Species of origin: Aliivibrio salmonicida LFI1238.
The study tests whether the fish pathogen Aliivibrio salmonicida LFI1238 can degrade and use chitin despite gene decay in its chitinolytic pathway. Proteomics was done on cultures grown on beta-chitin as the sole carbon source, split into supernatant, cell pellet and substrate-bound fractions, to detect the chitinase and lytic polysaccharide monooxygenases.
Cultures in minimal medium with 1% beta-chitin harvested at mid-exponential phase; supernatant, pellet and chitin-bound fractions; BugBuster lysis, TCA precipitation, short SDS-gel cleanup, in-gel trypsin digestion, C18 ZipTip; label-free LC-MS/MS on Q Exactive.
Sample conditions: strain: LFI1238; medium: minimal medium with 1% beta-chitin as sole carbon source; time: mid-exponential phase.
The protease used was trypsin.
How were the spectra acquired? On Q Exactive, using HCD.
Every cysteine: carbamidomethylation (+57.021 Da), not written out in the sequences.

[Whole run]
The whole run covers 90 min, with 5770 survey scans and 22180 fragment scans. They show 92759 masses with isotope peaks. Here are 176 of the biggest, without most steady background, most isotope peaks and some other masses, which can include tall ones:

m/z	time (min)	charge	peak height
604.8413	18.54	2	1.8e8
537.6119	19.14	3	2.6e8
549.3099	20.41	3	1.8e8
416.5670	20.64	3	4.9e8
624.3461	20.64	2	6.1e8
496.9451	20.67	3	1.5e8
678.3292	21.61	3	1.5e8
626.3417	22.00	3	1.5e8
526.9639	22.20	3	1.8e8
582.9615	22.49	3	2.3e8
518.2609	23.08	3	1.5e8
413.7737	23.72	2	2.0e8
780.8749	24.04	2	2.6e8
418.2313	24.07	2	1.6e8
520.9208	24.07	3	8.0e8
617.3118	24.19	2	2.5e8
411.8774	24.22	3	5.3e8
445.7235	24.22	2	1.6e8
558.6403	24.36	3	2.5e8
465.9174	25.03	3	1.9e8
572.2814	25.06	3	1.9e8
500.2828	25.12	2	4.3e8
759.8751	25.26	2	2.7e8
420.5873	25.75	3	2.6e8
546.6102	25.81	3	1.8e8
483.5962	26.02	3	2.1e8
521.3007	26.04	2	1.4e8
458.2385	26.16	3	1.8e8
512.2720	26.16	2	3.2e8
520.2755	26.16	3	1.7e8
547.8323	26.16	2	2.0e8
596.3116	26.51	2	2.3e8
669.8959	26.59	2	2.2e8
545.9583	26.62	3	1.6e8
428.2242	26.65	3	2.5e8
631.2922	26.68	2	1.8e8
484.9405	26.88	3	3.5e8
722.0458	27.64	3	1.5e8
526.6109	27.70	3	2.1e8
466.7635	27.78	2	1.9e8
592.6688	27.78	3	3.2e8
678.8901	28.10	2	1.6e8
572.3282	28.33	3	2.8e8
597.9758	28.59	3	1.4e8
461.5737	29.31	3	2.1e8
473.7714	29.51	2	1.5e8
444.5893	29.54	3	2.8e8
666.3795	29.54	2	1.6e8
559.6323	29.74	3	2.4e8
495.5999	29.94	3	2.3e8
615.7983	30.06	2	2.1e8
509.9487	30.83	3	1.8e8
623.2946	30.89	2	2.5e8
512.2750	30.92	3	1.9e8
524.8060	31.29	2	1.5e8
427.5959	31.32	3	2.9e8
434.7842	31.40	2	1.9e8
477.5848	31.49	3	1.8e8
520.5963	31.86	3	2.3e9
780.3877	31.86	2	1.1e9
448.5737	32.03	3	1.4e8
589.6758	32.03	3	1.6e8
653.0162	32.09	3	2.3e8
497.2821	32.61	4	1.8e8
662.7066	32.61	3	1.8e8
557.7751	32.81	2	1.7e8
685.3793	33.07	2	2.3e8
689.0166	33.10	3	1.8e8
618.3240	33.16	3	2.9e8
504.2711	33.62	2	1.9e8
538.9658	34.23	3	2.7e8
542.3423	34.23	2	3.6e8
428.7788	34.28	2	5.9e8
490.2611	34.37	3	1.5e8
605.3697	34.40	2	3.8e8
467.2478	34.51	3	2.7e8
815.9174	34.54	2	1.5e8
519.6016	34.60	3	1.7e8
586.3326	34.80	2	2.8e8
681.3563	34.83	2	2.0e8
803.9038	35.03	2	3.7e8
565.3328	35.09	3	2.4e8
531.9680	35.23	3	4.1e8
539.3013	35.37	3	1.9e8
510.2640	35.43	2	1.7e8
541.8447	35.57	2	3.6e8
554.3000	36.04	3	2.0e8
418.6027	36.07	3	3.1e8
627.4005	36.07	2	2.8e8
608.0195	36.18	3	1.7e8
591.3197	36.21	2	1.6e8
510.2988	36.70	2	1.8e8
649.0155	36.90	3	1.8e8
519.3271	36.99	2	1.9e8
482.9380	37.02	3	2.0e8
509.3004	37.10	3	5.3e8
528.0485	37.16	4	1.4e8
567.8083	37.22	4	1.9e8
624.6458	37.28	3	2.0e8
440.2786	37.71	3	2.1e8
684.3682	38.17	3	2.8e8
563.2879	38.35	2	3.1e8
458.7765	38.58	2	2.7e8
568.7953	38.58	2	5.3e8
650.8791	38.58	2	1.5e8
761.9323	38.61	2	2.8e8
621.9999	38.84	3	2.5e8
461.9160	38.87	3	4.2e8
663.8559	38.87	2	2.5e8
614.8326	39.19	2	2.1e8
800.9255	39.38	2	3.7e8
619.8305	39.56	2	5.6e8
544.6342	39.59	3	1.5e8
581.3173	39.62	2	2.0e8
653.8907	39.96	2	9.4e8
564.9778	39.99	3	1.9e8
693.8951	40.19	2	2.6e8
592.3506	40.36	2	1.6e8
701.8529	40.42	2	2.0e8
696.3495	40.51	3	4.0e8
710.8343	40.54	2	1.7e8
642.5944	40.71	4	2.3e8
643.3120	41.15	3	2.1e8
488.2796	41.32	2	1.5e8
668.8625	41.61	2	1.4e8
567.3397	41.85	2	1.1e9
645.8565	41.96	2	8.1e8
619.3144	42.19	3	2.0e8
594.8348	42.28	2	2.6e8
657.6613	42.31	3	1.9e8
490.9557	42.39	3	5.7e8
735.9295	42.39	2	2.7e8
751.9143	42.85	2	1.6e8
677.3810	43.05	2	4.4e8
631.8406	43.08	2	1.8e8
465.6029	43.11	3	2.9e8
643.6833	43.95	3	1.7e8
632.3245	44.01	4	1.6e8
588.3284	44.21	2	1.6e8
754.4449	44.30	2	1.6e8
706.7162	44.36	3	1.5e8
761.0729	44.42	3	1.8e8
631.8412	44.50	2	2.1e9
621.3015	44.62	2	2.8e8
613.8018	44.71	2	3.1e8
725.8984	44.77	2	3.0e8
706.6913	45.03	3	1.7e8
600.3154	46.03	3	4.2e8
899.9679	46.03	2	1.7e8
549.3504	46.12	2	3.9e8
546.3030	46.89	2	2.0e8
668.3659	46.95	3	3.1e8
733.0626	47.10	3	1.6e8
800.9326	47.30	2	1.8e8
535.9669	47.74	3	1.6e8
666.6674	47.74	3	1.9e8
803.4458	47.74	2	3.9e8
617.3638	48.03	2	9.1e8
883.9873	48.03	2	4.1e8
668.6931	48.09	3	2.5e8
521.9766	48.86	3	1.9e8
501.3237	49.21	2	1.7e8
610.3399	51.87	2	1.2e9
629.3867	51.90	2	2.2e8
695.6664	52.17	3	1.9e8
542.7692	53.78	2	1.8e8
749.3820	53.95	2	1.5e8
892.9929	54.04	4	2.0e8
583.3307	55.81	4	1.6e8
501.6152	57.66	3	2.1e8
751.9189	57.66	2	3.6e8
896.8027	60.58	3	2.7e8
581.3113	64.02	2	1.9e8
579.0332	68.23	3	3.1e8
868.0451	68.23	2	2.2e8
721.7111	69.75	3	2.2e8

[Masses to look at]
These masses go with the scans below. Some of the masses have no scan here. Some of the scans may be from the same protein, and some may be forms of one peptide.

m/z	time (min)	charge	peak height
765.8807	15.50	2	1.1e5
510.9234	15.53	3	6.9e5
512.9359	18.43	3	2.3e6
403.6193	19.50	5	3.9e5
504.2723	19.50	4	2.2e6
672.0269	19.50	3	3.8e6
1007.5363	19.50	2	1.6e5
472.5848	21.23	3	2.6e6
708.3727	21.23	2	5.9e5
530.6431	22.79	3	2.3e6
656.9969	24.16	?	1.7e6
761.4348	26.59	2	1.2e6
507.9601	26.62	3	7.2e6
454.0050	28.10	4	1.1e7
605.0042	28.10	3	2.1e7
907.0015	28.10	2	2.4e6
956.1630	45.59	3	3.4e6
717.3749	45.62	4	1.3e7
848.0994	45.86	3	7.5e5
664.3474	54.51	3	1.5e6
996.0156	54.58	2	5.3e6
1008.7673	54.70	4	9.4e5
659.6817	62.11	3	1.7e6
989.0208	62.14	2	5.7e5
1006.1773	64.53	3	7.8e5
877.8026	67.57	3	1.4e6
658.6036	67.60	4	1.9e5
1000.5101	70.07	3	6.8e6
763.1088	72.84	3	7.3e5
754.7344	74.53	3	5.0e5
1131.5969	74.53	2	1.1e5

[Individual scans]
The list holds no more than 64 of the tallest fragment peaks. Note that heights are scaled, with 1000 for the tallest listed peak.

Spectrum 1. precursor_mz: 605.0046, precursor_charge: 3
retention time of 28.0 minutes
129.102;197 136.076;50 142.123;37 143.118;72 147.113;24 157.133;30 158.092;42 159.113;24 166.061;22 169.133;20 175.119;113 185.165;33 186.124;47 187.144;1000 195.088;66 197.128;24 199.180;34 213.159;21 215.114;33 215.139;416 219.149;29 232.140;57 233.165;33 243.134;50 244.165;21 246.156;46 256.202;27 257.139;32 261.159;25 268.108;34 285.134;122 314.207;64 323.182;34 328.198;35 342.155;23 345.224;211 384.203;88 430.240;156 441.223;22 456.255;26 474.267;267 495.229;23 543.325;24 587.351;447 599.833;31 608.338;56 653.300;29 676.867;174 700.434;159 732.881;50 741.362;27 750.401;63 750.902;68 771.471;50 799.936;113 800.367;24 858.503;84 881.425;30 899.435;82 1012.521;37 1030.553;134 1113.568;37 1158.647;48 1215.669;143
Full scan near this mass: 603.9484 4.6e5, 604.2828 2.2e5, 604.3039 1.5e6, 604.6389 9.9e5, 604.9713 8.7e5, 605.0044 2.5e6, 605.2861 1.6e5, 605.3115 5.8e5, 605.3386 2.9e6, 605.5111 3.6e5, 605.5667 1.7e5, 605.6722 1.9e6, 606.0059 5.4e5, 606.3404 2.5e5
Match: TIVFHGKGDSAILELGR - secure, 99%
What each peak is:
175.119 → y1
232.140 → y2
345.224 → y3
474.267 → y4
587.351 → y5
700.434 → y6
771.471 → y7
858.503 → y8
1030.553 → y10
1158.647 → y11
1215.669 → y12
608.338 → y12^2
676.867 → y13^2
750.401 → y14^2
799.936 → y15^2
215.139 → b2
314.207 → b3
1113.568 → b11
158.092 → y1-NH3
215.114 → y2-NH3
328.198 → y3-NH3
456.255 → y4-H2O
197.128 → b2-H2O
187.144 → a2
185.165 → int(IV-CO)
186.124 → int(GK)
195.088 → int(HG)
213.159 → int(IV)
243.134 → int(LE)
257.139 → int(FH-CO)
285.134 → int(FH)
323.182 → int(HGK)
342.155 → int(FHG)
384.203 → int(VFH)
441.223 → int(VFHG)
750.902 → y14^2 isotope

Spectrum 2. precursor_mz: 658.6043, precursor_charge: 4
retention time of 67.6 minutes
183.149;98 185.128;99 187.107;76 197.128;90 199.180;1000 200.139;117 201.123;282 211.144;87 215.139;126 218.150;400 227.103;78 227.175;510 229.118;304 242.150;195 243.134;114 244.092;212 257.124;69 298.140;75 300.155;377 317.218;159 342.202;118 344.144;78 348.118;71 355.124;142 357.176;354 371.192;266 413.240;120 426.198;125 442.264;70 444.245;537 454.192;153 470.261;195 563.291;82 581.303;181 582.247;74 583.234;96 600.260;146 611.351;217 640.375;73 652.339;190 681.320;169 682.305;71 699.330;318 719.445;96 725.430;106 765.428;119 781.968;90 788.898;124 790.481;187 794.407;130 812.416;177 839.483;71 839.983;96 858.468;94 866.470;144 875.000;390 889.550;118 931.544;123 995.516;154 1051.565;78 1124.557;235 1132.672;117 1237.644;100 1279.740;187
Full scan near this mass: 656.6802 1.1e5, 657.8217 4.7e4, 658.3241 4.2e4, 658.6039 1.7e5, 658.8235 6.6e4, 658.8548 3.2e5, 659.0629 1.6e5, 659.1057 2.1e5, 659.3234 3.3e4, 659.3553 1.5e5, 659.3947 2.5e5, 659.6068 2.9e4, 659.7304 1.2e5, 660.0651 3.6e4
Match: QQDVEVLLLQDLLEETLAHPEAK - secure, 99%
What each peak is:
218.150 → y2
444.245 → y4
581.303 → y5
652.339 → y6
765.428 → y7
866.470 → y8
995.516 → y9
1124.557 → y10
1237.644 → y11
257.124 → b2
600.260 → b5
699.330 → b6
812.416 → b7
200.139 → y2-H2O
201.123 → y2-NH3
563.291 → y5-H2O
788.898 → y14-NH3^2
355.124 → b3-NH3
454.192 → b4-NH3
582.247 → b5-H2O
583.234 → b5-NH3
681.320 → b6-H2O
682.305 → b6-NH3
794.407 → b7-H2O
298.140 → int(PEA)
342.202 → int(EVL)
344.144 → int(DVE)
357.176 → int(LQD)
470.261 → int(LLQD)

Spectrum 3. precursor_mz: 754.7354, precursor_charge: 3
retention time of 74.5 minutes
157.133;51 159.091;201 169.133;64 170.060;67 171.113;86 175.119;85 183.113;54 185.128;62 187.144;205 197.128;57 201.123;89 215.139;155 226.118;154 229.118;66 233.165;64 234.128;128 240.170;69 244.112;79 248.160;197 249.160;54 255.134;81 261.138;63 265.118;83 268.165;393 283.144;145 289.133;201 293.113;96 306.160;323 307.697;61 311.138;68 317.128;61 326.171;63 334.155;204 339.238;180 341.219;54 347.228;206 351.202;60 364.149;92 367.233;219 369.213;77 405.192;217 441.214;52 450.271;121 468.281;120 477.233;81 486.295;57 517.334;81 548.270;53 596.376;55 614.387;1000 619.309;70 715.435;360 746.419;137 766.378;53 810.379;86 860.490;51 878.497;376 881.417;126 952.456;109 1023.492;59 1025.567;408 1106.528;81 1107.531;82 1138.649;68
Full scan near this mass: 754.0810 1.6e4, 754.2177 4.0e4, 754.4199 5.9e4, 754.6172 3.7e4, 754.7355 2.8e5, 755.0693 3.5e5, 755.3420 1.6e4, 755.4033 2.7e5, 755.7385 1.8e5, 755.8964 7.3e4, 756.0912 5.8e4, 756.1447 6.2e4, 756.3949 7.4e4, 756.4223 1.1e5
Match: WFALYEAAATLFYTPGLVTK - secure, 99%
What each peak is:
248.160 → y2
347.228 → y3
517.334 → y5
614.387 → y6
307.697 → y6^2
715.435 → y7
878.497 → y8
1025.567 → y9
1138.649 → y10
334.155 → b2
405.192 → b3
810.379 → b6
881.417 → b7
952.456 → b8
1023.492 → b9
596.376 → y6-H2O
860.490 → y8-H2O
1106.528 → b10-H2O
306.160 → a2
157.133 → int(AL-CO)
171.113 → int(GL)
183.113 → int(VT-H2O)
185.128 → int(AL)
187.144 → int(TL-CO)
197.128 → int(TL-H2O)
201.123 → int(VT)
215.139 → int(TL)
265.118 → int(YT)
268.165 → int(PGL)
283.144 → int(FY-CO)
293.113 → int(YE)
311.138 → int(FY)
364.149 → int(YEA)
367.233 → int(PGLV)
369.213 → int(TPGL)
468.281 → int(PGLVT)
477.233 → int(ALYE)
159.091 → imm(W)
1107.531 → b10-H2O isotope

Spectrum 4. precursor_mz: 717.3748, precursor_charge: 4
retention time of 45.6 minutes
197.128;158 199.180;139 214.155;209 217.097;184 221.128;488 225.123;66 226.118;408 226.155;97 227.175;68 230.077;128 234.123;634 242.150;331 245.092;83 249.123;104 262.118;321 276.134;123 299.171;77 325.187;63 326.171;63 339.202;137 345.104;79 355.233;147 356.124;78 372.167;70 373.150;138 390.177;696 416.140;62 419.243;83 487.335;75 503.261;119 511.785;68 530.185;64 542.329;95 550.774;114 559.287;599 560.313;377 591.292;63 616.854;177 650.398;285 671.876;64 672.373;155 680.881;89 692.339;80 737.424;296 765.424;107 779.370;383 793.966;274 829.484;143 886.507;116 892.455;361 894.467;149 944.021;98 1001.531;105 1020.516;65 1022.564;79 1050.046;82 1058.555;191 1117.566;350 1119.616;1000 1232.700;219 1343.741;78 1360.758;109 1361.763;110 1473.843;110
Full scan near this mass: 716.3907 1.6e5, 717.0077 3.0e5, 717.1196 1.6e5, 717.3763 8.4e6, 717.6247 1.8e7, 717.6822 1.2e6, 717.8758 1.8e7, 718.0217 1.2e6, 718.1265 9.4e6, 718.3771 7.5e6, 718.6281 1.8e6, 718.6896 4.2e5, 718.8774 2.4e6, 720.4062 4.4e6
Match: NFQITFNDDNALLQLPKEDYALKR - secure, 99%
What each peak is:
487.335 → y4
650.398 → y5
765.424 → y6
894.467 → y7
1022.564 → y8
511.785 → y8^2
1119.616 → y9
560.313 → y9^2
1232.700 → y10
616.854 → y10^2
1360.758 → y11
680.881 → y11^2
1473.843 → y12
737.424 → y12^2
793.966 → y13^2
829.484 → y14^2
886.507 → y15^2
944.021 → y16^2
1001.531 → y17^2
1058.555 → y18^2
262.118 → b2
390.177 → b3
503.261 → b4
1343.741 → y11-NH3
671.876 → y11-H2O^2
672.373 → y11-NH3^2
1050.046 → y18-NH3^2
245.092 → b2-NH3
372.167 → b3-H2O
373.150 → b3-NH3
234.123 → a2
199.180 → int(LL-CO)
214.155 → int(QI-CO)
221.128 → int(TF-CO)
226.155 → int(PK)
227.175 → int(LL)
230.077 → int(ND)
242.150 → int(QI)
249.123 → int(TF)
276.134 → int(FQ)
299.171 → int(NAL)
339.202 → int(QLP)
345.104 → int(NDD)
355.233 → int(LLQ)
416.140 → int(DDNA)
1361.763 → y11 isotope

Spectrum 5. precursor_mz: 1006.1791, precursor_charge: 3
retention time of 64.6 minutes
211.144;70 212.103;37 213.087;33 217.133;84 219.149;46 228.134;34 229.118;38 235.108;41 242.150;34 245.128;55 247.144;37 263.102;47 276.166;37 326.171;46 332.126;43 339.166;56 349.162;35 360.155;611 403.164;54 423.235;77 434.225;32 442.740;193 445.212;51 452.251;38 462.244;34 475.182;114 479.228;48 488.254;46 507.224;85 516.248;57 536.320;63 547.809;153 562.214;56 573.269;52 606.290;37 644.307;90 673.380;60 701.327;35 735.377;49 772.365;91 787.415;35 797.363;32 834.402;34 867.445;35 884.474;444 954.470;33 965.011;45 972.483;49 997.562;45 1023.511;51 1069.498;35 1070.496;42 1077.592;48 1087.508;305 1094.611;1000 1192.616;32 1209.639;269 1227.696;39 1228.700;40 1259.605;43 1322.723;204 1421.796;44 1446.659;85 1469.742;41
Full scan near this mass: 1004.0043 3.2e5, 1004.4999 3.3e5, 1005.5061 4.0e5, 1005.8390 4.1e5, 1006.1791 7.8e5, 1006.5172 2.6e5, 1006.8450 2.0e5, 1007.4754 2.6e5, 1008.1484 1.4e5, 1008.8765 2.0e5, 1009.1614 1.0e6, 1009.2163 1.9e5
Match: APSM(+15.99)LQQLSDPFDFVIDPLPNHLFTR at M+2 - secure, 98%
What each peak is:
276.166 → y2
423.235 → y3
536.320 → y4
673.380 → y5
787.415 → y6
884.474 → y7
442.740 → y7^2
997.562 → y8
1094.611 → y9
547.809 → y9^2
1209.639 → y10
1322.723 → y11
1421.796 → y12
403.164 → b4
516.248 → b5
644.307 → b6
772.365 → b7
972.483 → b9
1087.508 → b10
1446.659 → b13
434.225 → y7-NH3^2
1077.592 → y9-NH3
1192.616 → y10-NH3
339.166 → b4-CH4SO
452.251 → b5-CH4SO
867.445 → b8-H2O
954.470 → b9-H2O
1023.511 → b10-CH4SO
1069.498 → b10-H2O
228.134 → a3
488.254 → a5
211.144 → int(PL)
212.103 → int(PN)
213.087 → int(DP)
217.133 → int(PF-CO)
219.149 → int(FV-CO)
229.118 → int(ID)
235.108 → int(FD-CO)
242.150 → int(LQ)
245.128 → int(PF)
247.144 → int(FV)
263.102 → int(FD)
326.171 → int(IDP)
332.126 → int(PSM(+15.99))
349.162 → int(PNH)
360.155 → int(DPF)
445.212 → int(PSM(+15.99)L)
462.244 → int(LPNH)
475.182 → int(DPFD)
507.224 → int(PFDF)
573.269 → int(PSM(+15.99)LQ)
606.290 → int(PFDFV)
701.327 → int(PSM(+15.99)LQQ)
1070.496 → b10-H2O isotope

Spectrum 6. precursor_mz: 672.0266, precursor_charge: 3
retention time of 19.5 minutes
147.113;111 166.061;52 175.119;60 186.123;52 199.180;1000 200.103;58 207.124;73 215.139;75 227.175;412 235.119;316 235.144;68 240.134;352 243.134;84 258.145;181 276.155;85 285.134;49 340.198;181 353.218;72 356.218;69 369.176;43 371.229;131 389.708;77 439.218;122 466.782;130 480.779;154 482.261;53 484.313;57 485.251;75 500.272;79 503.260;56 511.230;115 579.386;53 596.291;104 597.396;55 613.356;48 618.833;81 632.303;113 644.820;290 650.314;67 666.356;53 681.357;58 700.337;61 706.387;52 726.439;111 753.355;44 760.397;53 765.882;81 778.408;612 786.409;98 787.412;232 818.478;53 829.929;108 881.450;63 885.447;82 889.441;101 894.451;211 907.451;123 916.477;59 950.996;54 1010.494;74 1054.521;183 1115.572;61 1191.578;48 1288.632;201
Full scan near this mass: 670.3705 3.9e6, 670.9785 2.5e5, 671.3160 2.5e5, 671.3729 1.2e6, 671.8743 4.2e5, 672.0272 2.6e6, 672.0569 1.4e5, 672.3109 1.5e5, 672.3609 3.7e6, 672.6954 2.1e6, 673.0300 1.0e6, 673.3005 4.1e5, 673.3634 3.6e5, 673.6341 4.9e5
Match: IIEKIEPHFEPGGKYEK - secure, 99%
What each peak is:
147.113 → y1
276.155 → y2
439.218 → y3
681.357 → y6
778.408 → y7
389.708 → y7^2
907.451 → y8
1054.521 → y9
1191.578 → y10
596.291 → y10^2
1288.632 → y11
644.820 → y11^2
765.882 → y13^2
829.929 → y14^2
894.451 → y15^2
950.996 → y16^2
227.175 → b2
356.218 → b3
484.313 → b4
597.396 → b5
726.439 → b6
480.779 → b8^2
618.833 → b10^2
258.145 → y2-H2O
760.397 → y7-H2O
889.441 → y8-H2O
700.337 → y12-H2O^2
885.447 → y15-H2O^2
579.386 → b5-H2O
199.180 → a2
666.356 → precursor-NH3^3
186.123 → int(GK)
207.124 → int(PH-CO)
215.139 → int(IE-CO)
235.119 → int(PH)
243.134 → int(IE)
285.134 → int(HF)
340.198 → int(PGGK)
353.218 → int(IEK-H2O)
371.229 → int(IEK)
500.272 → int(EKIE)
503.260 → int(PGGKY)
511.230 → int(EPHF)
632.303 → int(PGGKYE)

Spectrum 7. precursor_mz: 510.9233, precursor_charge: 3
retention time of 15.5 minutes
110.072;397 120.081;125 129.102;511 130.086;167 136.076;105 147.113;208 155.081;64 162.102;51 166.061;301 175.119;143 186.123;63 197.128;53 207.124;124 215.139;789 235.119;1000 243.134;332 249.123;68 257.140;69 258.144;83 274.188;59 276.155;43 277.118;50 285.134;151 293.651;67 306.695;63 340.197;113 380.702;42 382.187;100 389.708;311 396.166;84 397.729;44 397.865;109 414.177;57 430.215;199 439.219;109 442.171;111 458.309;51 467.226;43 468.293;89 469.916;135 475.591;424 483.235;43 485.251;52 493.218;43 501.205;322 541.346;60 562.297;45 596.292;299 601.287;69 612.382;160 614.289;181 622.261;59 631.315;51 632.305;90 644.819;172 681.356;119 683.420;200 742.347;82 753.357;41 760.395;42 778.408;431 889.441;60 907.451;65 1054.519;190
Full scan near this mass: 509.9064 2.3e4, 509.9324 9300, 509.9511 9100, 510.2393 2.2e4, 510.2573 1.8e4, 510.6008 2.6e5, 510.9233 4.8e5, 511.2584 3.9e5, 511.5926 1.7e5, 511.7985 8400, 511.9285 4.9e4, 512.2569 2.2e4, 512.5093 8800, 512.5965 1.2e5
Relative to scan 6, the neutral mass is about 483.31 Da lighter. Shared peaks include scan 6's y3, y6, y7, y7^2, y8, y9, y10^2 and y11^2. Shifted by that mass: scan 6's b6 to 243.134 (b2 here).
Match: IEPHFEPGGKYEK - secure, 99%
What each peak is:
147.113 → y1
276.155 → y2
439.219 → y3
681.356 → y6
778.408 → y7
389.708 → y7^2
907.451 → y8
1054.519 → y9
596.292 → y10^2
397.865 → y10^3
644.819 → y11^2
430.215 → y11^3
243.134 → b2
753.357 → b6
129.102 → y1-H2O
130.086 → y1-NH3
258.144 → y2-H2O
760.395 → y7-H2O
380.702 → y7-H2O^2
889.441 → y8-H2O
215.139 → a2
155.081 → int(PG)
186.123 → int(GK)
207.124 → int(PH-CO)
235.119 → int(PH)
249.123 → int(FE-CO)
257.140 → int(HF-CO)
277.118 → int(FE)
285.134 → int(HF)
340.197 → int(PGGK)
382.187 → int(PHF)
396.166 → int(HFE-H2O)
414.177 → int(HFE)
632.305 → int(PGGKYE)
110.072 → imm(H)
120.081 → imm(F)
136.076 → imm(Y)

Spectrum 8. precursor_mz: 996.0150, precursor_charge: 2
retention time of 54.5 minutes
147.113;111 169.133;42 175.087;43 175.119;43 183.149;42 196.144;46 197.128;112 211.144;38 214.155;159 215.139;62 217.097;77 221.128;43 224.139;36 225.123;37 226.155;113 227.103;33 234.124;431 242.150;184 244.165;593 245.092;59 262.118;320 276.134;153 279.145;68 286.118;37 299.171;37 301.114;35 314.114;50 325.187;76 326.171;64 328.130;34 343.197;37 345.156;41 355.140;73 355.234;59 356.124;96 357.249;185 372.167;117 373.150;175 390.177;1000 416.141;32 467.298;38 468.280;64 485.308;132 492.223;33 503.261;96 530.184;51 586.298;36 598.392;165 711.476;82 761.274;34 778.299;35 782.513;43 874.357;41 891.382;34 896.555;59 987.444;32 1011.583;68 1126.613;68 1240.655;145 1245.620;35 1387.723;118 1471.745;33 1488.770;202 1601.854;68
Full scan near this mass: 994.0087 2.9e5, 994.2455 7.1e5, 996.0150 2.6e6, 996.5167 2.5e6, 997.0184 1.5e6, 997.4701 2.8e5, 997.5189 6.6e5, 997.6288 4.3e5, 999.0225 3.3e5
Against scan 4, the neutral mass is about 875.45 Da lighter. Recurring here: that scan's b2, b3 and b4. Moved by the same mass: that scan's y8 to 147.113 (y1 here), y9 to 244.165 (y2 here), y10 to 357.249 (y3 here), y11 to 485.308 (y4 here), y12 to 598.392 (y5 here).
Match: NFQITFNDDNALLQLPK - secure, 99%
What each peak is:
147.113 → y1
244.165 → y2
357.249 → y3
485.308 → y4
598.392 → y5
711.476 → y6
782.513 → y7
896.555 → y8
1011.583 → y9
1126.613 → y10
1240.655 → y11
1387.723 → y12
1488.770 → y13
1601.854 → y14
262.118 → b2
390.177 → b3
503.261 → b4
226.155 → y2-H2O
467.298 → y4-H2O
468.280 → y4-NH3
1471.745 → y13-NH3
245.092 → b2-NH3
372.167 → b3-H2O
373.150 → b3-NH3
586.298 → b5-H2O
234.124 → a2
183.149 → int(LP-CO)
197.128 → int(IT-H2O)
211.144 → int(LP)
214.155 → int(QI-CO)
215.139 → int(IT)
242.150 → int(QI)
276.134 → int(FQ)
299.171 → int(NAL)
301.114 → int(DNA)
325.187 → int(QIT-H2O)
343.197 → int(QIT)
355.234 → int(LLQ)
416.141 → int(DDNA)

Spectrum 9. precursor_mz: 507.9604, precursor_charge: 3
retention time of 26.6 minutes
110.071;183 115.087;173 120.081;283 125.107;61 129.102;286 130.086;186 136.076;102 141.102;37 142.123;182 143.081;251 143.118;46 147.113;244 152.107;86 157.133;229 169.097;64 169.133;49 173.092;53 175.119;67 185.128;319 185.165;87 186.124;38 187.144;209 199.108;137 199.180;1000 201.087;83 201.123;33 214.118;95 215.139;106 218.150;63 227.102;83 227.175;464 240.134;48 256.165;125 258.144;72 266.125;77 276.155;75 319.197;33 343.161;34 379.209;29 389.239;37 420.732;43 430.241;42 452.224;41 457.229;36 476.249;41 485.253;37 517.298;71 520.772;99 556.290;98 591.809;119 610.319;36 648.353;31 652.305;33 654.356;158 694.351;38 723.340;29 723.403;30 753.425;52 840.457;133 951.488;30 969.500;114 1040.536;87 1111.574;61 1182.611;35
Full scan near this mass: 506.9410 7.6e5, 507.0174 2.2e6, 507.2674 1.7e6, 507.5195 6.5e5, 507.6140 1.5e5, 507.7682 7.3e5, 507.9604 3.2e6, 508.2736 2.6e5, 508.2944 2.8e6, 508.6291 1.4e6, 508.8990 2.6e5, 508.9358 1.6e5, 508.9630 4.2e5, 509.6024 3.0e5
Match: LLIAAAESVHQIEK - secure, 99%
What each peak is:
147.113 → y1
276.155 → y2
389.239 → y3
517.298 → y4
654.356 → y5
753.425 → y6
840.457 → y7
420.732 → y7^2
969.500 → y8
485.253 → y8^2
1040.536 → y9
520.772 → y9^2
1111.574 → y10
556.290 → y10^2
1182.611 → y11
591.809 → y11^2
648.353 → y12^2
227.175 → b2
129.102 → y1-H2O
130.086 → y1-NH3
258.144 → y2-H2O
951.488 → y8-H2O
476.249 → y8-H2O^2
199.180 → a2
115.087 → int(AA-CO)
143.081 → int(AA)
157.133 → int(IA-CO)
173.092 → int(AE-CO)
185.128 → int(IA)
201.087 → int(AE)
214.118 → int(AAA)
256.165 → int(IAA)
266.125 → int(HQ)
343.161 → int(AAAE)
379.209 → int(HQI)
452.224 → int(SVHQ)
110.071 → imm(H)

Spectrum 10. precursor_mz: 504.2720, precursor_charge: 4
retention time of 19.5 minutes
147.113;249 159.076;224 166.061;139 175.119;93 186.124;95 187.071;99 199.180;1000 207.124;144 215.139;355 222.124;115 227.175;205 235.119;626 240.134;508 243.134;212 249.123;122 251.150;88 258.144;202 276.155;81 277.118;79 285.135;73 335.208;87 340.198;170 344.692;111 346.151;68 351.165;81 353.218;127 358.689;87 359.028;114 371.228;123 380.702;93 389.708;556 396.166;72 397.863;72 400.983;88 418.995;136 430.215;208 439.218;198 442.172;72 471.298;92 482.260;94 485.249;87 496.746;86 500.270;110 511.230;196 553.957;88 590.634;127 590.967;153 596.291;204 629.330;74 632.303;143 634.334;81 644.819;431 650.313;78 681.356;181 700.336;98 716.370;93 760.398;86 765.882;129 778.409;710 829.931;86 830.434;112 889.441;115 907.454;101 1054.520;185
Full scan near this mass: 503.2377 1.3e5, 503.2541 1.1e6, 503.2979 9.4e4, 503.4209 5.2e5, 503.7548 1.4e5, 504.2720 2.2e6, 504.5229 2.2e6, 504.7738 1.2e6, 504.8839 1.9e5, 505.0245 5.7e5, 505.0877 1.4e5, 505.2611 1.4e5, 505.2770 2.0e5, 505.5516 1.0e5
Same neutral mass as scan 6, in a different charge state and at about the same time. The peaks in common include scan 6's y7, y7^2, y8, y9, y10^2, y11^2, y13^2 and y14^2.
Match: IIEKIEPHFEPGGKYEK - secure, 99%
What each peak is:
147.113 → y1
276.155 → y2
439.218 → y3
681.356 → y6
778.409 → y7
389.708 → y7^2
907.454 → y8
1054.520 → y9
596.291 → y10^2
397.863 → y10^3
644.819 → y11^2
430.215 → y11^3
765.882 → y13^2
829.931 → y14^2
634.334 → y16^3
227.175 → b2
258.144 → y2-H2O
760.398 → y7-H2O
380.702 → y7-H2O^2
889.441 → y8-H2O
700.336 → y12-H2O^2
199.180 → a2
186.124 → int(GK)
207.124 → int(PH-CO)
215.139 → int(IE-CO)
235.119 → int(PH)
243.134 → int(IE)
249.123 → int(FE-CO)
277.118 → int(FE)
285.135 → int(HF)
340.198 → int(PGGK)
353.218 → int(IEK-H2O)
371.228 → int(IEK)
500.270 → int(EKIE)
511.230 → int(EPHF)
632.303 → int(PGGKYE)
830.434 → y14^2 isotope

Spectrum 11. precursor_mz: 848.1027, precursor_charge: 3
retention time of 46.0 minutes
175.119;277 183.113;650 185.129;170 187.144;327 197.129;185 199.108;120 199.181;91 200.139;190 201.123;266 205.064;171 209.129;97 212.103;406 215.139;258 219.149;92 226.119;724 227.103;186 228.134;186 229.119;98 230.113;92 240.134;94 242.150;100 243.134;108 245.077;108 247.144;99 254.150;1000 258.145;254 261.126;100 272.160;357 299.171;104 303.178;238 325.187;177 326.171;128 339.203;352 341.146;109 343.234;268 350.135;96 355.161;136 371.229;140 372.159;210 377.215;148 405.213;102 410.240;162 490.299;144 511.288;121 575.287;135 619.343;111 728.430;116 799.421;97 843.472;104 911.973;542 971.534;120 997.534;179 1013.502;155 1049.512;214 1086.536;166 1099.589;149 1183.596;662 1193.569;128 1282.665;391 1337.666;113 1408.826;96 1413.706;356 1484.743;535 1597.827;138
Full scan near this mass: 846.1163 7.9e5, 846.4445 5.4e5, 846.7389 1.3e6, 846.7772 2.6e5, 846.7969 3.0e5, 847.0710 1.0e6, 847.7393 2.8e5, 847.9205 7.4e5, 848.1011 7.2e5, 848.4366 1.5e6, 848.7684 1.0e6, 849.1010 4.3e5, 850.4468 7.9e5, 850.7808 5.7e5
Match: ISAVFSDPQIAMVGESYKEITTR - secure, 99%
What each peak is:
175.119 → y1
377.215 → y3
490.299 → y4
619.343 → y5
997.534 → y8
1183.596 → y10
1282.665 → y11
1413.706 → y12
1484.743 → y13
1597.827 → y14
799.421 → y14^2
911.973 → y16^2
1086.536 → y19^2
201.123 → b2
272.160 → b3
371.229 → b4
183.113 → b2-H2O
254.150 → b3-H2O
343.234 → a4
185.129 → int(IA)
187.144 → int(IT-CO)
197.129 → int(IT-H2O)
215.139 → int(IT)
219.149 → int(VF-CO)
226.119 → int(PQ)
240.134 → int(KE-H2O)
242.150 → int(QI)
243.134 → int(EI)
247.144 → int(VF)
258.145 → int(KE)
339.203 → int(PQI)
341.146 → int(DPQ)
350.135 → int(FSD)
405.213 → int(SAVF)
410.240 → int(PQIA)

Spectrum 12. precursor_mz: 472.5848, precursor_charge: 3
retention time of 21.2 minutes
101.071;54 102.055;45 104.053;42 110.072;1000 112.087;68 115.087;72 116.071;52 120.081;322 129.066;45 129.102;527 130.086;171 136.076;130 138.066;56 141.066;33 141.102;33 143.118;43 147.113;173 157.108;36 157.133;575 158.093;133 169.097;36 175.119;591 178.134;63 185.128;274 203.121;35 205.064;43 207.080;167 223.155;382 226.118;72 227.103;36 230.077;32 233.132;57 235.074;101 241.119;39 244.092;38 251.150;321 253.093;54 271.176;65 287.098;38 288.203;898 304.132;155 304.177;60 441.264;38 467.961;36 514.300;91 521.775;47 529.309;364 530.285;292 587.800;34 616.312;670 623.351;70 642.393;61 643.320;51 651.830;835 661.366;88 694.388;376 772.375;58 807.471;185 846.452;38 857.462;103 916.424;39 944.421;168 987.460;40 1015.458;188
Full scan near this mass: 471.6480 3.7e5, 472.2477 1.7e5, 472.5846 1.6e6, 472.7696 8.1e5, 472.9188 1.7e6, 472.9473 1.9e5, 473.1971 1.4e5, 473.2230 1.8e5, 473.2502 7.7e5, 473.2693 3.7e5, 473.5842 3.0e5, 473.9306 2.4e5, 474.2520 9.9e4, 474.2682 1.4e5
Match: IAGDNAGRFPEIR - secure, 99%
What each peak is:
175.119 → y1
288.203 → y2
514.300 → y4
661.366 → y5
530.285 → y9^2
587.800 → y10^2
616.312 → y11^2
651.830 → y12^2
185.128 → b2
157.108 → y1-H2O
158.093 → y1-NH3
271.176 → y2-NH3
857.462 → y7-NH3
521.775 → y9-NH3^2
643.320 → y12-NH3^2
157.133 → a2
101.071 → int(AG-CO)
129.066 → int(AG)
227.103 → int(PE)
230.077 → int(DN)
244.092 → int(AGD)
287.098 → int(GDN)
304.177 → int(RF)
102.055 → imm(E)
112.087 → imm(R-NH3)
120.081 → imm(F)

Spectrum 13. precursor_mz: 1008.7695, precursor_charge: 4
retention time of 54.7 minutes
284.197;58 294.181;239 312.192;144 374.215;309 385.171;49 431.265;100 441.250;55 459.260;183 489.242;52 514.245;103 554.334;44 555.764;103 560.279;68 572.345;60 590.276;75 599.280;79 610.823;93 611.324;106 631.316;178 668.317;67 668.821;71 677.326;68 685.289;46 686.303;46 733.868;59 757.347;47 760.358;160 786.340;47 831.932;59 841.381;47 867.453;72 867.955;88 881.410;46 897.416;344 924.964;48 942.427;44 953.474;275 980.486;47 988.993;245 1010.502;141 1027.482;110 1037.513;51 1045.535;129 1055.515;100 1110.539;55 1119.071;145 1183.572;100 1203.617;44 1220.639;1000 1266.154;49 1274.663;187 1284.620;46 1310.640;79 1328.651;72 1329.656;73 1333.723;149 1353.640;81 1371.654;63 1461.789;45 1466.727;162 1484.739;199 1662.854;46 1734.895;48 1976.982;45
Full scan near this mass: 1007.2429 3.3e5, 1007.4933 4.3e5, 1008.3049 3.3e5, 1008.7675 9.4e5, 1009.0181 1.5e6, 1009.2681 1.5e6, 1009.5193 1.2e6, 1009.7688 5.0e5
Match: GVPTADHYTLQTSLPTIFIAGDASNQLPLLHEAADQAR - secure, 99%
What each peak is:
374.215 → y3
489.242 → y4
560.279 → y5
631.316 → y6
760.358 → y7
897.416 → y8
1010.502 → y9
1220.639 → y11
610.823 → y11^2
1333.723 → y12
1461.789 → y13
1662.854 → y15
831.932 → y15^2
867.453 → y16^2
924.964 → y17^2
953.474 → y18^2
1976.982 → y19
988.993 → y19^2
1045.535 → y20^2
1119.071 → y21^2
1274.663 → y24^2
841.381 → b8
942.427 → b9
1055.515 → b10
1183.572 → b11
1284.620 → b12
1371.654 → b13
1484.739 → b14
1203.617 → y11-NH3
980.486 → y19-NH3^2
1266.154 → y24-NH3^2
1037.513 → b10-H2O
1353.640 → b13-H2O
677.326 → b13-H2O^2
1466.727 → b14-H2O
733.868 → b14-H2O^2
294.181 → int(LPT-H2O)
312.192 → int(LPT)
385.171 → int(PTAD)
459.260 → int(PTIF)
572.345 → int(PTIFI)
611.324 → y11^2 isotope
867.955 → y16^2 isotope

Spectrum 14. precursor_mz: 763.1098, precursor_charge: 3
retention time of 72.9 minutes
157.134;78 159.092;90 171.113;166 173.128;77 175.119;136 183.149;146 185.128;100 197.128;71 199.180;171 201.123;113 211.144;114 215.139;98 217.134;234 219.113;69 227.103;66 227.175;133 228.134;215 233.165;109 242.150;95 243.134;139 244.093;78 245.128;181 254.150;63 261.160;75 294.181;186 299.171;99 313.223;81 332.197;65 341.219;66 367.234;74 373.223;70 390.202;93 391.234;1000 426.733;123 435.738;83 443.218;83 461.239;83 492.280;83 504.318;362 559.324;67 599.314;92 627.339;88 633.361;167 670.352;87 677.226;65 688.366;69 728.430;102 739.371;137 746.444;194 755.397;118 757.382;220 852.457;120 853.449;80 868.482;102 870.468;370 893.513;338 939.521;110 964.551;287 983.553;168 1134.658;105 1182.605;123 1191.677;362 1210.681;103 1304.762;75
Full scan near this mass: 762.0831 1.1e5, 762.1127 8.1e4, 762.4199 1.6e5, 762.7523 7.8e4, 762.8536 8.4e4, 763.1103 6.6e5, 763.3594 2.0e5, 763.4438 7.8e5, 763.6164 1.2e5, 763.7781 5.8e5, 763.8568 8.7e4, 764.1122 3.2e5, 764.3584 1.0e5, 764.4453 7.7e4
Match: NNKELASILLGGLAFIELPFK - secure, 99%
What each peak is:
294.181 → y2
391.234 → y3
504.318 → y4
633.361 → y5
746.444 → y6
893.513 → y7
964.551 → y8
1134.658 → y10
1191.677 → y11
1304.762 → y12
599.314 → b5
670.352 → b6
757.382 → b7
870.468 → b8
435.738 → b8^2
983.553 → b9
492.280 → b9^2
1210.681 → b12
373.223 → y3-H2O
728.430 → y6-H2O
559.324 → y10-NH3^2
739.371 → b7-H2O
852.457 → b8-H2O
853.449 → b8-NH3
426.733 → b8-H2O^2
157.134 → int(LA-CO)
171.113 → int(LG)
173.128 → int(SI-CO)
183.149 → int(LP-CO)
185.128 → int(LA)
199.180 → int(IL-CO)
201.123 → int(SI)
211.144 → int(LP)
215.139 → int(EL-CO)
217.134 → int(PF-CO)
219.113 → int(AF)
227.175 → int(IL)
228.134 → int(LGG)
233.165 → int(FI-CO)
242.150 → int(GLA)
243.134 → int(EL)
245.128 → int(PF)
261.160 → int(FI)
299.171 → int(GGLA)
332.197 → int(LAF)
341.219 → int(LLGG)
390.202 → int(FIE)
461.239 → int(AFIE)

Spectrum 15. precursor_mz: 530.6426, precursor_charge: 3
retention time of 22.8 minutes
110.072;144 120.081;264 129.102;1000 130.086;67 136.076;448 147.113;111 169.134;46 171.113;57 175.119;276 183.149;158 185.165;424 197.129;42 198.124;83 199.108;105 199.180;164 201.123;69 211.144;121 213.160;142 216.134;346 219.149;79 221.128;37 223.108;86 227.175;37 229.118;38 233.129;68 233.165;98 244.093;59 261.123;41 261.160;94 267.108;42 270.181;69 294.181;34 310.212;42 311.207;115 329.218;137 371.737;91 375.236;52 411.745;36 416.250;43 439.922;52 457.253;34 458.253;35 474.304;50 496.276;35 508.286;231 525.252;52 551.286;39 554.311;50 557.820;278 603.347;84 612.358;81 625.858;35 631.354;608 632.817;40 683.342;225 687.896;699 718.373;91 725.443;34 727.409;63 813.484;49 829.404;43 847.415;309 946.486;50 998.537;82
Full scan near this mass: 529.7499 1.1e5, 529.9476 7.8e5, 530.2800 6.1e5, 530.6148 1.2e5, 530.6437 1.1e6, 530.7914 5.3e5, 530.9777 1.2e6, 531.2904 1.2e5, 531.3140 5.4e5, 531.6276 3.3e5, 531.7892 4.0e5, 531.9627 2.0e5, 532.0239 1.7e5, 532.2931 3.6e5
Match: SKLFVGSEIGQLRR - probable, 90%
What each peak is:
175.119 → y1
371.737 → y6^2
508.286 → y9^2
557.820 → y10^2
631.354 → y11^2
687.896 → y12^2
216.134 → b2
329.218 → b3
612.358 → y5-NH3
725.443 → y6-NH3
998.537 → y9-NH3
198.124 → b2-H2O
199.108 → b2-NH3
311.207 → b3-H2O
120.081 → imm(F)
Probable second peptide in the scan: LVEDEVSIR (2+), giving b2 213.160, y3 375.236, y4 474.304, y5 603.347, y6 718.373, y7 847.415, y8 946.486

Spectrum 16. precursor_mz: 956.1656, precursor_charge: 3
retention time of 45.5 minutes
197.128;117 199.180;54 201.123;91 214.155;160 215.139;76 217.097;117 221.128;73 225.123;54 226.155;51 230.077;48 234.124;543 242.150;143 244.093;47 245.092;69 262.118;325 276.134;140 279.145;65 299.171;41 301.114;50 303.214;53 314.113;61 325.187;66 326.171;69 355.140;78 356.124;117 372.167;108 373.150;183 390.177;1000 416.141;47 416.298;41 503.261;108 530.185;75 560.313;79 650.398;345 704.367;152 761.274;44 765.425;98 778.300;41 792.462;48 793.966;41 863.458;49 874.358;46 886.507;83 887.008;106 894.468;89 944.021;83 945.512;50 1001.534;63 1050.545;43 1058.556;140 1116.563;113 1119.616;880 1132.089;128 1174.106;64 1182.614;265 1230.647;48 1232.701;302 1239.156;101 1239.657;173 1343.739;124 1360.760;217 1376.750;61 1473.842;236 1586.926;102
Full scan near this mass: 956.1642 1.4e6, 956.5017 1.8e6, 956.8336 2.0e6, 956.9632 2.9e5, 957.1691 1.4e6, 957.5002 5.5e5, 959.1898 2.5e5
Same neutral mass as scan 4, in a different charge state and at about the same time. The peaks in common include scan 4's y10, y11, y12, y13^2, y15^2, y16^2, y17^2 and y18^2.
Match: NFQITFNDDNALLQLPKEDYALKR - secure, 99%
What each peak is:
303.214 → y2
416.298 → y3
650.398 → y5
765.425 → y6
894.468 → y7
1119.616 → y9
560.313 → y9^2
1232.701 → y10
1360.760 → y11
1473.842 → y12
1586.926 → y13
793.966 → y13^2
886.507 → y15^2
944.021 → y16^2
1001.534 → y17^2
1058.556 → y18^2
1132.089 → y19^2
1182.614 → y20^2
1239.156 → y21^2
262.118 → b2
390.177 → b3
503.261 → b4
1343.739 → y11-NH3
1174.106 → y20-NH3^2
1230.647 → y21-NH3^2
245.092 → b2-NH3
372.167 → b3-H2O
373.150 → b3-NH3
234.124 → a2
197.128 → int(IT-H2O)
214.155 → int(QI-CO)
215.139 → int(IT)
226.155 → int(PK)
230.077 → int(ND)
242.150 → int(QI)
276.134 → int(FQ)
299.171 → int(NAL)
301.114 → int(DNA)
416.141 → int(DDNA)
887.008 → y15^2 isotope
1239.657 → y21^2 isotope

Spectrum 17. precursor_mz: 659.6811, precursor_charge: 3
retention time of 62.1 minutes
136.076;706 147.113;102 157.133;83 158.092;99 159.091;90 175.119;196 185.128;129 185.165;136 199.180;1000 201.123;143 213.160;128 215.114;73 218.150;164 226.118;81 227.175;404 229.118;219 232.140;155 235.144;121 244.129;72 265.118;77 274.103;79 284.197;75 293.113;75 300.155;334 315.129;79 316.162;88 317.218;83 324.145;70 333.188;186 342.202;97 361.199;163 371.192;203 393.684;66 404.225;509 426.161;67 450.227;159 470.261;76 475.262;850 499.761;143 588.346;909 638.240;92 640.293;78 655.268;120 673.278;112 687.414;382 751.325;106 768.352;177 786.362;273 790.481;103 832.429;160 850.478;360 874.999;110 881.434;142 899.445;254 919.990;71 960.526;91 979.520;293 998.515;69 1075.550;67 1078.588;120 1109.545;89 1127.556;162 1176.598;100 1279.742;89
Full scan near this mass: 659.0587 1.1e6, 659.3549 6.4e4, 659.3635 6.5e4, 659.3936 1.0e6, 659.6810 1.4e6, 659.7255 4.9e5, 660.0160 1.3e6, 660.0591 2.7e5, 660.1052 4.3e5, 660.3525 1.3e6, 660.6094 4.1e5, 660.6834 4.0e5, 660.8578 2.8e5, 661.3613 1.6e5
Match: QGEQETILVEYVLAATGR - secure, 99%
What each peak is:
175.119 → y1
232.140 → y2
333.188 → y3
404.225 → y4
475.262 → y5
588.346 → y6
687.414 → y7
850.478 → y8
979.520 → y9
1078.588 → y10
315.129 → b3
673.278 → b6
786.362 → b7
899.445 → b8
998.515 → b9
1127.556 → b10
215.114 → y2-NH3
316.162 → y3-NH3
426.161 → b4-NH3
655.268 → b6-H2O
768.352 → b7-H2O
881.434 → b8-H2O
1109.545 → b10-H2O
158.092 → a2
157.133 → int(LA-CO)
185.128 → int(LA)
185.165 → int(LV-CO)
199.180 → int(IL-CO)
201.123 → int(VE-CO)
213.160 → int(LV)
226.118 → int(AAT-H2O)
227.175 → int(IL)
229.118 → int(VE)
244.129 → int(AAT)
265.118 → int(EY-CO)
284.197 → int(VLA)
293.113 → int(EY)
342.202 → int(LVE)
136.076 → imm(Y)

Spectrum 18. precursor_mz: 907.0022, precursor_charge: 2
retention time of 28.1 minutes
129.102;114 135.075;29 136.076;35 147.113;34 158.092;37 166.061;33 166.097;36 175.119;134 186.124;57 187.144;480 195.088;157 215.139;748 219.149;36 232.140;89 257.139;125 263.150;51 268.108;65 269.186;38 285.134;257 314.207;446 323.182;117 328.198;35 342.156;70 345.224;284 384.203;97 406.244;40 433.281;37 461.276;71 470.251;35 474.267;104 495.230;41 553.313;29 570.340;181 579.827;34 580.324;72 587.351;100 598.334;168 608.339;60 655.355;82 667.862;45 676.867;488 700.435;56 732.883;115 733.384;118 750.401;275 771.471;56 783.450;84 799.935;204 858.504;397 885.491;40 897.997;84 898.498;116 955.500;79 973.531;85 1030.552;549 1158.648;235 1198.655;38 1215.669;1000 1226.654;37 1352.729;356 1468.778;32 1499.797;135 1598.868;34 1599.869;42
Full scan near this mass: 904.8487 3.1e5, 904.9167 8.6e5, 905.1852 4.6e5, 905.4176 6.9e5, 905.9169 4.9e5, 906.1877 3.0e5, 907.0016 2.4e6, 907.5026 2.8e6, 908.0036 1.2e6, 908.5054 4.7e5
The same neutral mass as scan 1, in a different charge state and at about the same time. The peaks in common include that scan's y8, y10, y11, y12, y12^2, y13^2, y14^2 and y15^2.
Match: TIVFHGKGDSAILELGR - secure, 99%
What each peak is:
175.119 → y1
232.140 → y2
345.224 → y3
474.267 → y4
587.351 → y5
700.435 → y6
771.471 → y7
858.504 → y8
973.531 → y9
1030.552 → y10
1158.648 → y11
579.827 → y11^2
1215.669 → y12
608.339 → y12^2
1352.729 → y13
676.867 → y13^2
1499.797 → y14
750.401 → y14^2
1598.868 → y15
799.935 → y15^2
215.139 → b2
314.207 → b3
461.276 → b4
598.334 → b5
655.355 → b6
783.450 → b7
955.500 → b9
1226.654 → b12
1468.778 → b14
158.092 → y1-NH3
328.198 → y3-NH3
667.862 → y13-H2O^2
580.324 → b5-H2O
187.144 → a2
433.281 → a4
570.340 → a5
1198.655 → a12
897.997 → precursor-H2O^2
186.124 → int(GK)
195.088 → int(HG)
257.139 → int(FH-CO)
285.134 → int(FH)
323.182 → int(HGK)
342.156 → int(FHG)
384.203 → int(VFH)
470.251 → int(FHGK)
898.498 → precursor-H2O^2 isotope
1599.869 → y15 isotope

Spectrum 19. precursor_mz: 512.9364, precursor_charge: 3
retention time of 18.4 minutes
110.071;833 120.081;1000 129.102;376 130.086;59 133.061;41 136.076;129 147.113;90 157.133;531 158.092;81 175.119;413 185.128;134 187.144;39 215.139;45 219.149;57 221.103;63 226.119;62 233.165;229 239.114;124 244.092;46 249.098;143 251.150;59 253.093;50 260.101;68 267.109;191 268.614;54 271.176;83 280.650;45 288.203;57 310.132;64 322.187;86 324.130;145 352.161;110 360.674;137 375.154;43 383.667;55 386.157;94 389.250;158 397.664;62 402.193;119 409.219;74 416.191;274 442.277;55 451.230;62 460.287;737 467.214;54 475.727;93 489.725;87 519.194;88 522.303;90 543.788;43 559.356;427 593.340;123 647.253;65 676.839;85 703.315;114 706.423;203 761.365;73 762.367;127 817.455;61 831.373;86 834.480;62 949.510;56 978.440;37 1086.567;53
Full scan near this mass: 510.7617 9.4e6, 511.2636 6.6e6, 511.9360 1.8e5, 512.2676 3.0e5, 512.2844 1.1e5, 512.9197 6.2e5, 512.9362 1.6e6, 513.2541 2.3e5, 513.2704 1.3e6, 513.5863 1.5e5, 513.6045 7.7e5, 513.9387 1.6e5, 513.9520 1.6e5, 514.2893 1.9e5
Match: ALHEHDQFVATLR - secure, 99%
What each peak is:
175.119 → y1
288.203 → y2
389.250 → y3
460.287 → y4
559.356 → y5
706.423 → y6
834.480 → y7
949.510 → y8
1086.567 → y9
543.788 → y9^2
676.839 → y11^2
185.128 → b2
322.187 → b3
451.230 → b4
226.119 → b4^2
703.315 → b6
352.161 → b6^2
831.373 → b7
416.191 → b7^2
978.440 → b8
489.725 → b8^2
158.092 → y1-NH3
271.176 → y2-NH3
442.277 → y4-H2O
817.455 → y7-NH3
157.133 → a2
187.144 → int(TL-CO)
215.139 → int(TL)
239.114 → int(HE-CO)
244.092 → int(DQ)
249.098 → int(HE-H2O)
251.150 → int(LH)
253.093 → int(HD)
267.109 → int(HE)
519.194 → int(HEHD)
110.071 → imm(H)
120.081 → imm(F)

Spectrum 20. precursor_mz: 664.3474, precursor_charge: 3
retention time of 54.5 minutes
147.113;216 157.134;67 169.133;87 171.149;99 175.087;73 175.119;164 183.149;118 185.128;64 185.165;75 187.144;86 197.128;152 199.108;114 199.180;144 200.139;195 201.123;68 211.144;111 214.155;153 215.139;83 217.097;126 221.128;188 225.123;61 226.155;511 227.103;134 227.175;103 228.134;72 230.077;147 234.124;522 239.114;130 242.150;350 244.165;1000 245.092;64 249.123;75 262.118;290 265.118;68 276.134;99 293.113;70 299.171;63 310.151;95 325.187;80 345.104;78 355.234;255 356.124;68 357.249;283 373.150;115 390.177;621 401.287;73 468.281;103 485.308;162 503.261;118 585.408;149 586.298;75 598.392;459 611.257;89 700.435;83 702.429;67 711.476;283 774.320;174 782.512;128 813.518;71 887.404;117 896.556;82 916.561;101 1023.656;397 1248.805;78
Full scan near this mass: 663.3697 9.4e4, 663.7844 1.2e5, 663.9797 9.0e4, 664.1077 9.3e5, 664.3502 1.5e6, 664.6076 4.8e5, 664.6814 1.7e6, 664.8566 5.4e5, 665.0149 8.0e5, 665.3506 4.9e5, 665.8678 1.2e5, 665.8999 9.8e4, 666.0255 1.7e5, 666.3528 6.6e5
Same neutral mass as scan 8, at another charge and at about the same time. Shared peaks include that scan's y1, y2, y3, y4, y5, y6, y7 and y8.
Match: NFQITFNDDNALLQLPK - secure, 99%
What each peak is:
147.113 → y1
244.165 → y2
357.249 → y3
485.308 → y4
598.392 → y5
711.476 → y6
782.512 → y7
896.556 → y8
262.118 → b2
390.177 → b3
503.261 → b4
226.155 → y2-H2O
468.281 → y4-NH3
245.092 → b2-NH3
373.150 → b3-NH3
586.298 → b5-H2O
234.124 → a2
157.134 → int(AL-CO)
183.149 → int(LP-CO)
185.128 → int(AL)
187.144 → int(IT-CO)
197.128 → int(IT-H2O)
199.180 → int(LL-CO)
211.144 → int(LP)
214.155 → int(QI-CO)
215.139 → int(IT)
221.128 → int(TF-CO)
227.175 → int(LL)
230.077 → int(ND)
242.150 → int(QI)
249.123 → int(TF)
276.134 → int(FQ)
299.171 → int(NAL)
345.104 → int(NDD)
355.234 → int(LLQ)
Probable second peptide in the scan: THAWDYIYEPEPKPLLDALLIR (4+), giving y1 175.119, b2 239.114, b3 310.151, y3 401.287, y5 585.408, b5 611.257, y6 700.435, b6 774.320, y7 813.518, b7 887.404, y9 1023.656, y11 1248.805

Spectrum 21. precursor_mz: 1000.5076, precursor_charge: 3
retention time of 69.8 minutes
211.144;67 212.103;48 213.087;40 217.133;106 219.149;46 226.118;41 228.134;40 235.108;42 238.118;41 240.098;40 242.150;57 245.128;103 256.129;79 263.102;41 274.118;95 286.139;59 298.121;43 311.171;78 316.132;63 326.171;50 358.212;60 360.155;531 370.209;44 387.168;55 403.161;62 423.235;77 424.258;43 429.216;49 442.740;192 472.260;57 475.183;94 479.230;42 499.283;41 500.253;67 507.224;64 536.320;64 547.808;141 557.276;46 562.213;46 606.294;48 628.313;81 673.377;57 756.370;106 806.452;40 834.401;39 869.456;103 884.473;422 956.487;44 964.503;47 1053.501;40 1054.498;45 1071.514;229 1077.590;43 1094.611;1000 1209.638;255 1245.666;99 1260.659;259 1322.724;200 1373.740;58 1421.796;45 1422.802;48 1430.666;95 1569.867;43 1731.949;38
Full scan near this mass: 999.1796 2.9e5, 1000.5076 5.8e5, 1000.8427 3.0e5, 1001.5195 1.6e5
Match: APSMLQQLSDPFDFVIDPLPNHLFTR at M+1 - secure, 99%
What each peak is:
423.235 → y3
536.320 → y4
673.377 → y5
884.473 → y7
442.740 → y7^2
499.283 → y8^2
1094.611 → y9
547.808 → y9^2
1209.638 → y10
1322.724 → y11
1421.796 → y12
964.503 → y16^2
256.129 → b3
387.168 → b4
500.253 → b5
628.313 → b6
756.370 → b7
869.456 → b8
956.487 → b9
1071.514 → b10
1430.666 → b13
1077.590 → y9-NH3
238.118 → b3-H2O
1053.501 → b10-H2O
228.134 → a3
472.260 → a5
211.144 → int(PL)
212.103 → int(PN)
213.087 → int(DP)
217.133 → int(PF-CO)
235.108 → int(FD-CO)
242.150 → int(LQ)
245.128 → int(PF)
263.102 → int(FD)
298.121 → int(PSM-H2O)
316.132 → int(PSM)
326.171 → int(IDP)
360.155 → int(DPF)
370.209 → int(LQQ)
429.216 → int(PSML)
475.183 → int(DPFD)
507.224 → int(PFDF)
557.276 → int(PSMLQ)
606.294 → int(PFDFV)
1054.498 → b10-H2O isotope
1422.802 → y12 isotope

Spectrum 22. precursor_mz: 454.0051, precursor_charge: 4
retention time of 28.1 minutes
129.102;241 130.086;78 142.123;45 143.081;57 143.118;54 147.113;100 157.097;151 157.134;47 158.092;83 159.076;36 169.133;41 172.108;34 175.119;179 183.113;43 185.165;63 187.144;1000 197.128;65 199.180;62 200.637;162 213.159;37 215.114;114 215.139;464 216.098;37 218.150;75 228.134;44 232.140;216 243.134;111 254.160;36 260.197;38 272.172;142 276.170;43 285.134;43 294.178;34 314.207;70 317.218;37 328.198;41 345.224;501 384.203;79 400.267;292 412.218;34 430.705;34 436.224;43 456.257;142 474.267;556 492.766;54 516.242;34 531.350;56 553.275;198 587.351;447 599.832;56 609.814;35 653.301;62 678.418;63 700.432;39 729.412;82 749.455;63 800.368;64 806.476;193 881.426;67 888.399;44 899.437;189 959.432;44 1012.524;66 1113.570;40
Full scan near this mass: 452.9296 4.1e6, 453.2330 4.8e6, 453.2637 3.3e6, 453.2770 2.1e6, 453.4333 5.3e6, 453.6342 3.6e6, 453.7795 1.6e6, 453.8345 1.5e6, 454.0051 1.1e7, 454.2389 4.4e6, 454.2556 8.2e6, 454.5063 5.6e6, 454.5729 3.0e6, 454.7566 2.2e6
Same neutral mass as scan 1, at another charge and at about the same time. The peaks in common include scan 1's b3, b11, y1, y2, y3, y4, y5 and y6.
Match: TIVFHGKGDSAILELGR - secure, 99%
What each peak is:
175.119 → y1
232.140 → y2
345.224 → y3
474.267 → y4
587.351 → y5
294.178 → y5^2
700.432 → y6
215.139 → b2
314.207 → b3
1113.570 → b11
158.092 → y1-NH3
215.114 → y2-NH3
328.198 → y3-NH3
456.257 → y4-H2O
197.128 → b2-H2O
187.144 → a2
159.076 → int(SA)
185.165 → int(IV-CO)
213.159 → int(IV)
243.134 → int(LE)
285.134 → int(FH)
384.203 → int(VFH)

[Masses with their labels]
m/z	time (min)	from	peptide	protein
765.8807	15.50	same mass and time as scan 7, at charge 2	IEPHFEPGGKYEK	nqrB
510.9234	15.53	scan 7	IEPHFEPGGKYEK	nqrB
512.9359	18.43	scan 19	ALHEHDQFVATLR	arcA
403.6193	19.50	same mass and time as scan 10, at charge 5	IIEKIEPHFEPGGKYEK	nqrB
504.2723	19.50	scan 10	IIEKIEPHFEPGGKYEK	nqrB
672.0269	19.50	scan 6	IIEKIEPHFEPGGKYEK	nqrB
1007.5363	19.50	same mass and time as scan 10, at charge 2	IIEKIEPHFEPGGKYEK	nqrB
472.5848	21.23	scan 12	IAGDNAGRFPEIR	Dihydrolipoyl dehydrogenase (Dihydrolipoamide dehydrogenase) (B6EM33)
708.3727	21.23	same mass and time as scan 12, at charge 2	IAGDNAGRFPEIR	Dihydrolipoyl dehydrogenase (Dihydrolipoamide dehydrogenase) (B6EM33)
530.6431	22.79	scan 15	SKLFVGSEIGQLRR	arcA
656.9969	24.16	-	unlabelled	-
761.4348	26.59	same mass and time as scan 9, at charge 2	LLIAAAESVHQIEK	Dihydrolipoyl dehydrogenase (Dihydrolipoamide dehydrogenase) (B6EM33)
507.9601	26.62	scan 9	LLIAAAESVHQIEK	Dihydrolipoyl dehydrogenase (Dihydrolipoamide dehydrogenase) (B6EM33)
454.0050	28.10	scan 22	TIVFHGKGDSAILELGR	Lipoprotein (B6EHX2)
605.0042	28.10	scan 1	TIVFHGKGDSAILELGR	Lipoprotein (B6EHX2)
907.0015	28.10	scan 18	TIVFHGKGDSAILELGR	Lipoprotein (B6EHX2)
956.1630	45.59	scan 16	NFQITFNDDNALLQLPKEDYALKR	Lipoprotein (B6EHX2)
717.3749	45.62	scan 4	NFQITFNDDNALLQLPKEDYALKR	Lipoprotein (B6EHX2)
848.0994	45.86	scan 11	ISAVFSDPQIAMVGESYKEITTR	Dihydrolipoyl dehydrogenase (Dihydrolipoamide dehydrogenase) (B6EM33)
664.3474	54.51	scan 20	NFQITFNDDNALLQLPK	Lipoprotein (B6EHX2)
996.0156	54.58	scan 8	NFQITFNDDNALLQLPK	Lipoprotein (B6EHX2)
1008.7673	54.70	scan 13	GVPTADHYTLQTSLPTIFIAGDASNQLPLLHEAADQAR	Dihydrolipoyl dehydrogenase (Dihydrolipoamide dehydrogenase) (B6EM33)
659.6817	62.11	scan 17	QGEQETILVEYVLAATGR	Dihydrolipoyl dehydrogenase (Dihydrolipoamide dehydrogenase) (B6EM33)
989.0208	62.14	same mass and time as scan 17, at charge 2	QGEQETILVEYVLAATGR	Dihydrolipoyl dehydrogenase (Dihydrolipoamide dehydrogenase) (B6EM33)
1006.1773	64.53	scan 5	APSM(+15.99)LQQLSDPFDFVIDPLPNHLFTR at M+2	arcA
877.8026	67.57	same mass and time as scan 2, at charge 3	QQDVEVLLLQDLLEETLAHPEAK	arcA
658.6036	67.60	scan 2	QQDVEVLLLQDLLEETLAHPEAK	arcA
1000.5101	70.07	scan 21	APSMLQQLSDPFDFVIDPLPNHLFTR at M+1	arcA
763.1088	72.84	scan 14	NNKELASILLGGLAFIELPFK	arcA
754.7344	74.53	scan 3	WFALYEAAATLFYTPGLVTK	nqrB
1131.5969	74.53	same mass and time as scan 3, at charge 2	WFALYEAAATLFYTPGLVTK	nqrB

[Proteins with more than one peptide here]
- Scans 1, 4, 8, 16, 18, 20 and 22: 3 peptides of Lipoprotein (VSAL_I0866, B6EHX2). These scans cover residues 38-61 and 82-98 of its 108 residues.
- Scans 2, 5, 14, 15, 19 and 21: 5 peptides of Arginine deiminase (arcA, B6EMS7). These scans cover residues 2-15, 47-82 and 111-157 of its 406 residues.
- Scans 3, 6, 7 and 10: 3 peptides of Na(+)-translocating NADH-quinone reductase subunit B (nqrB, B6EIC4). These scans cover residues 6-42 of its 414 residues.
- Scans 9, 11, 12, 13 and 17: 5 peptides of Dihydrolipoyl dehydrogenase (Dihydrolipoamide dehydrogenase) (VSAL_I2712, B6EM33). These scans cover residues 53-66, 258-275, 295-345 and 353-375 of its 488 residues.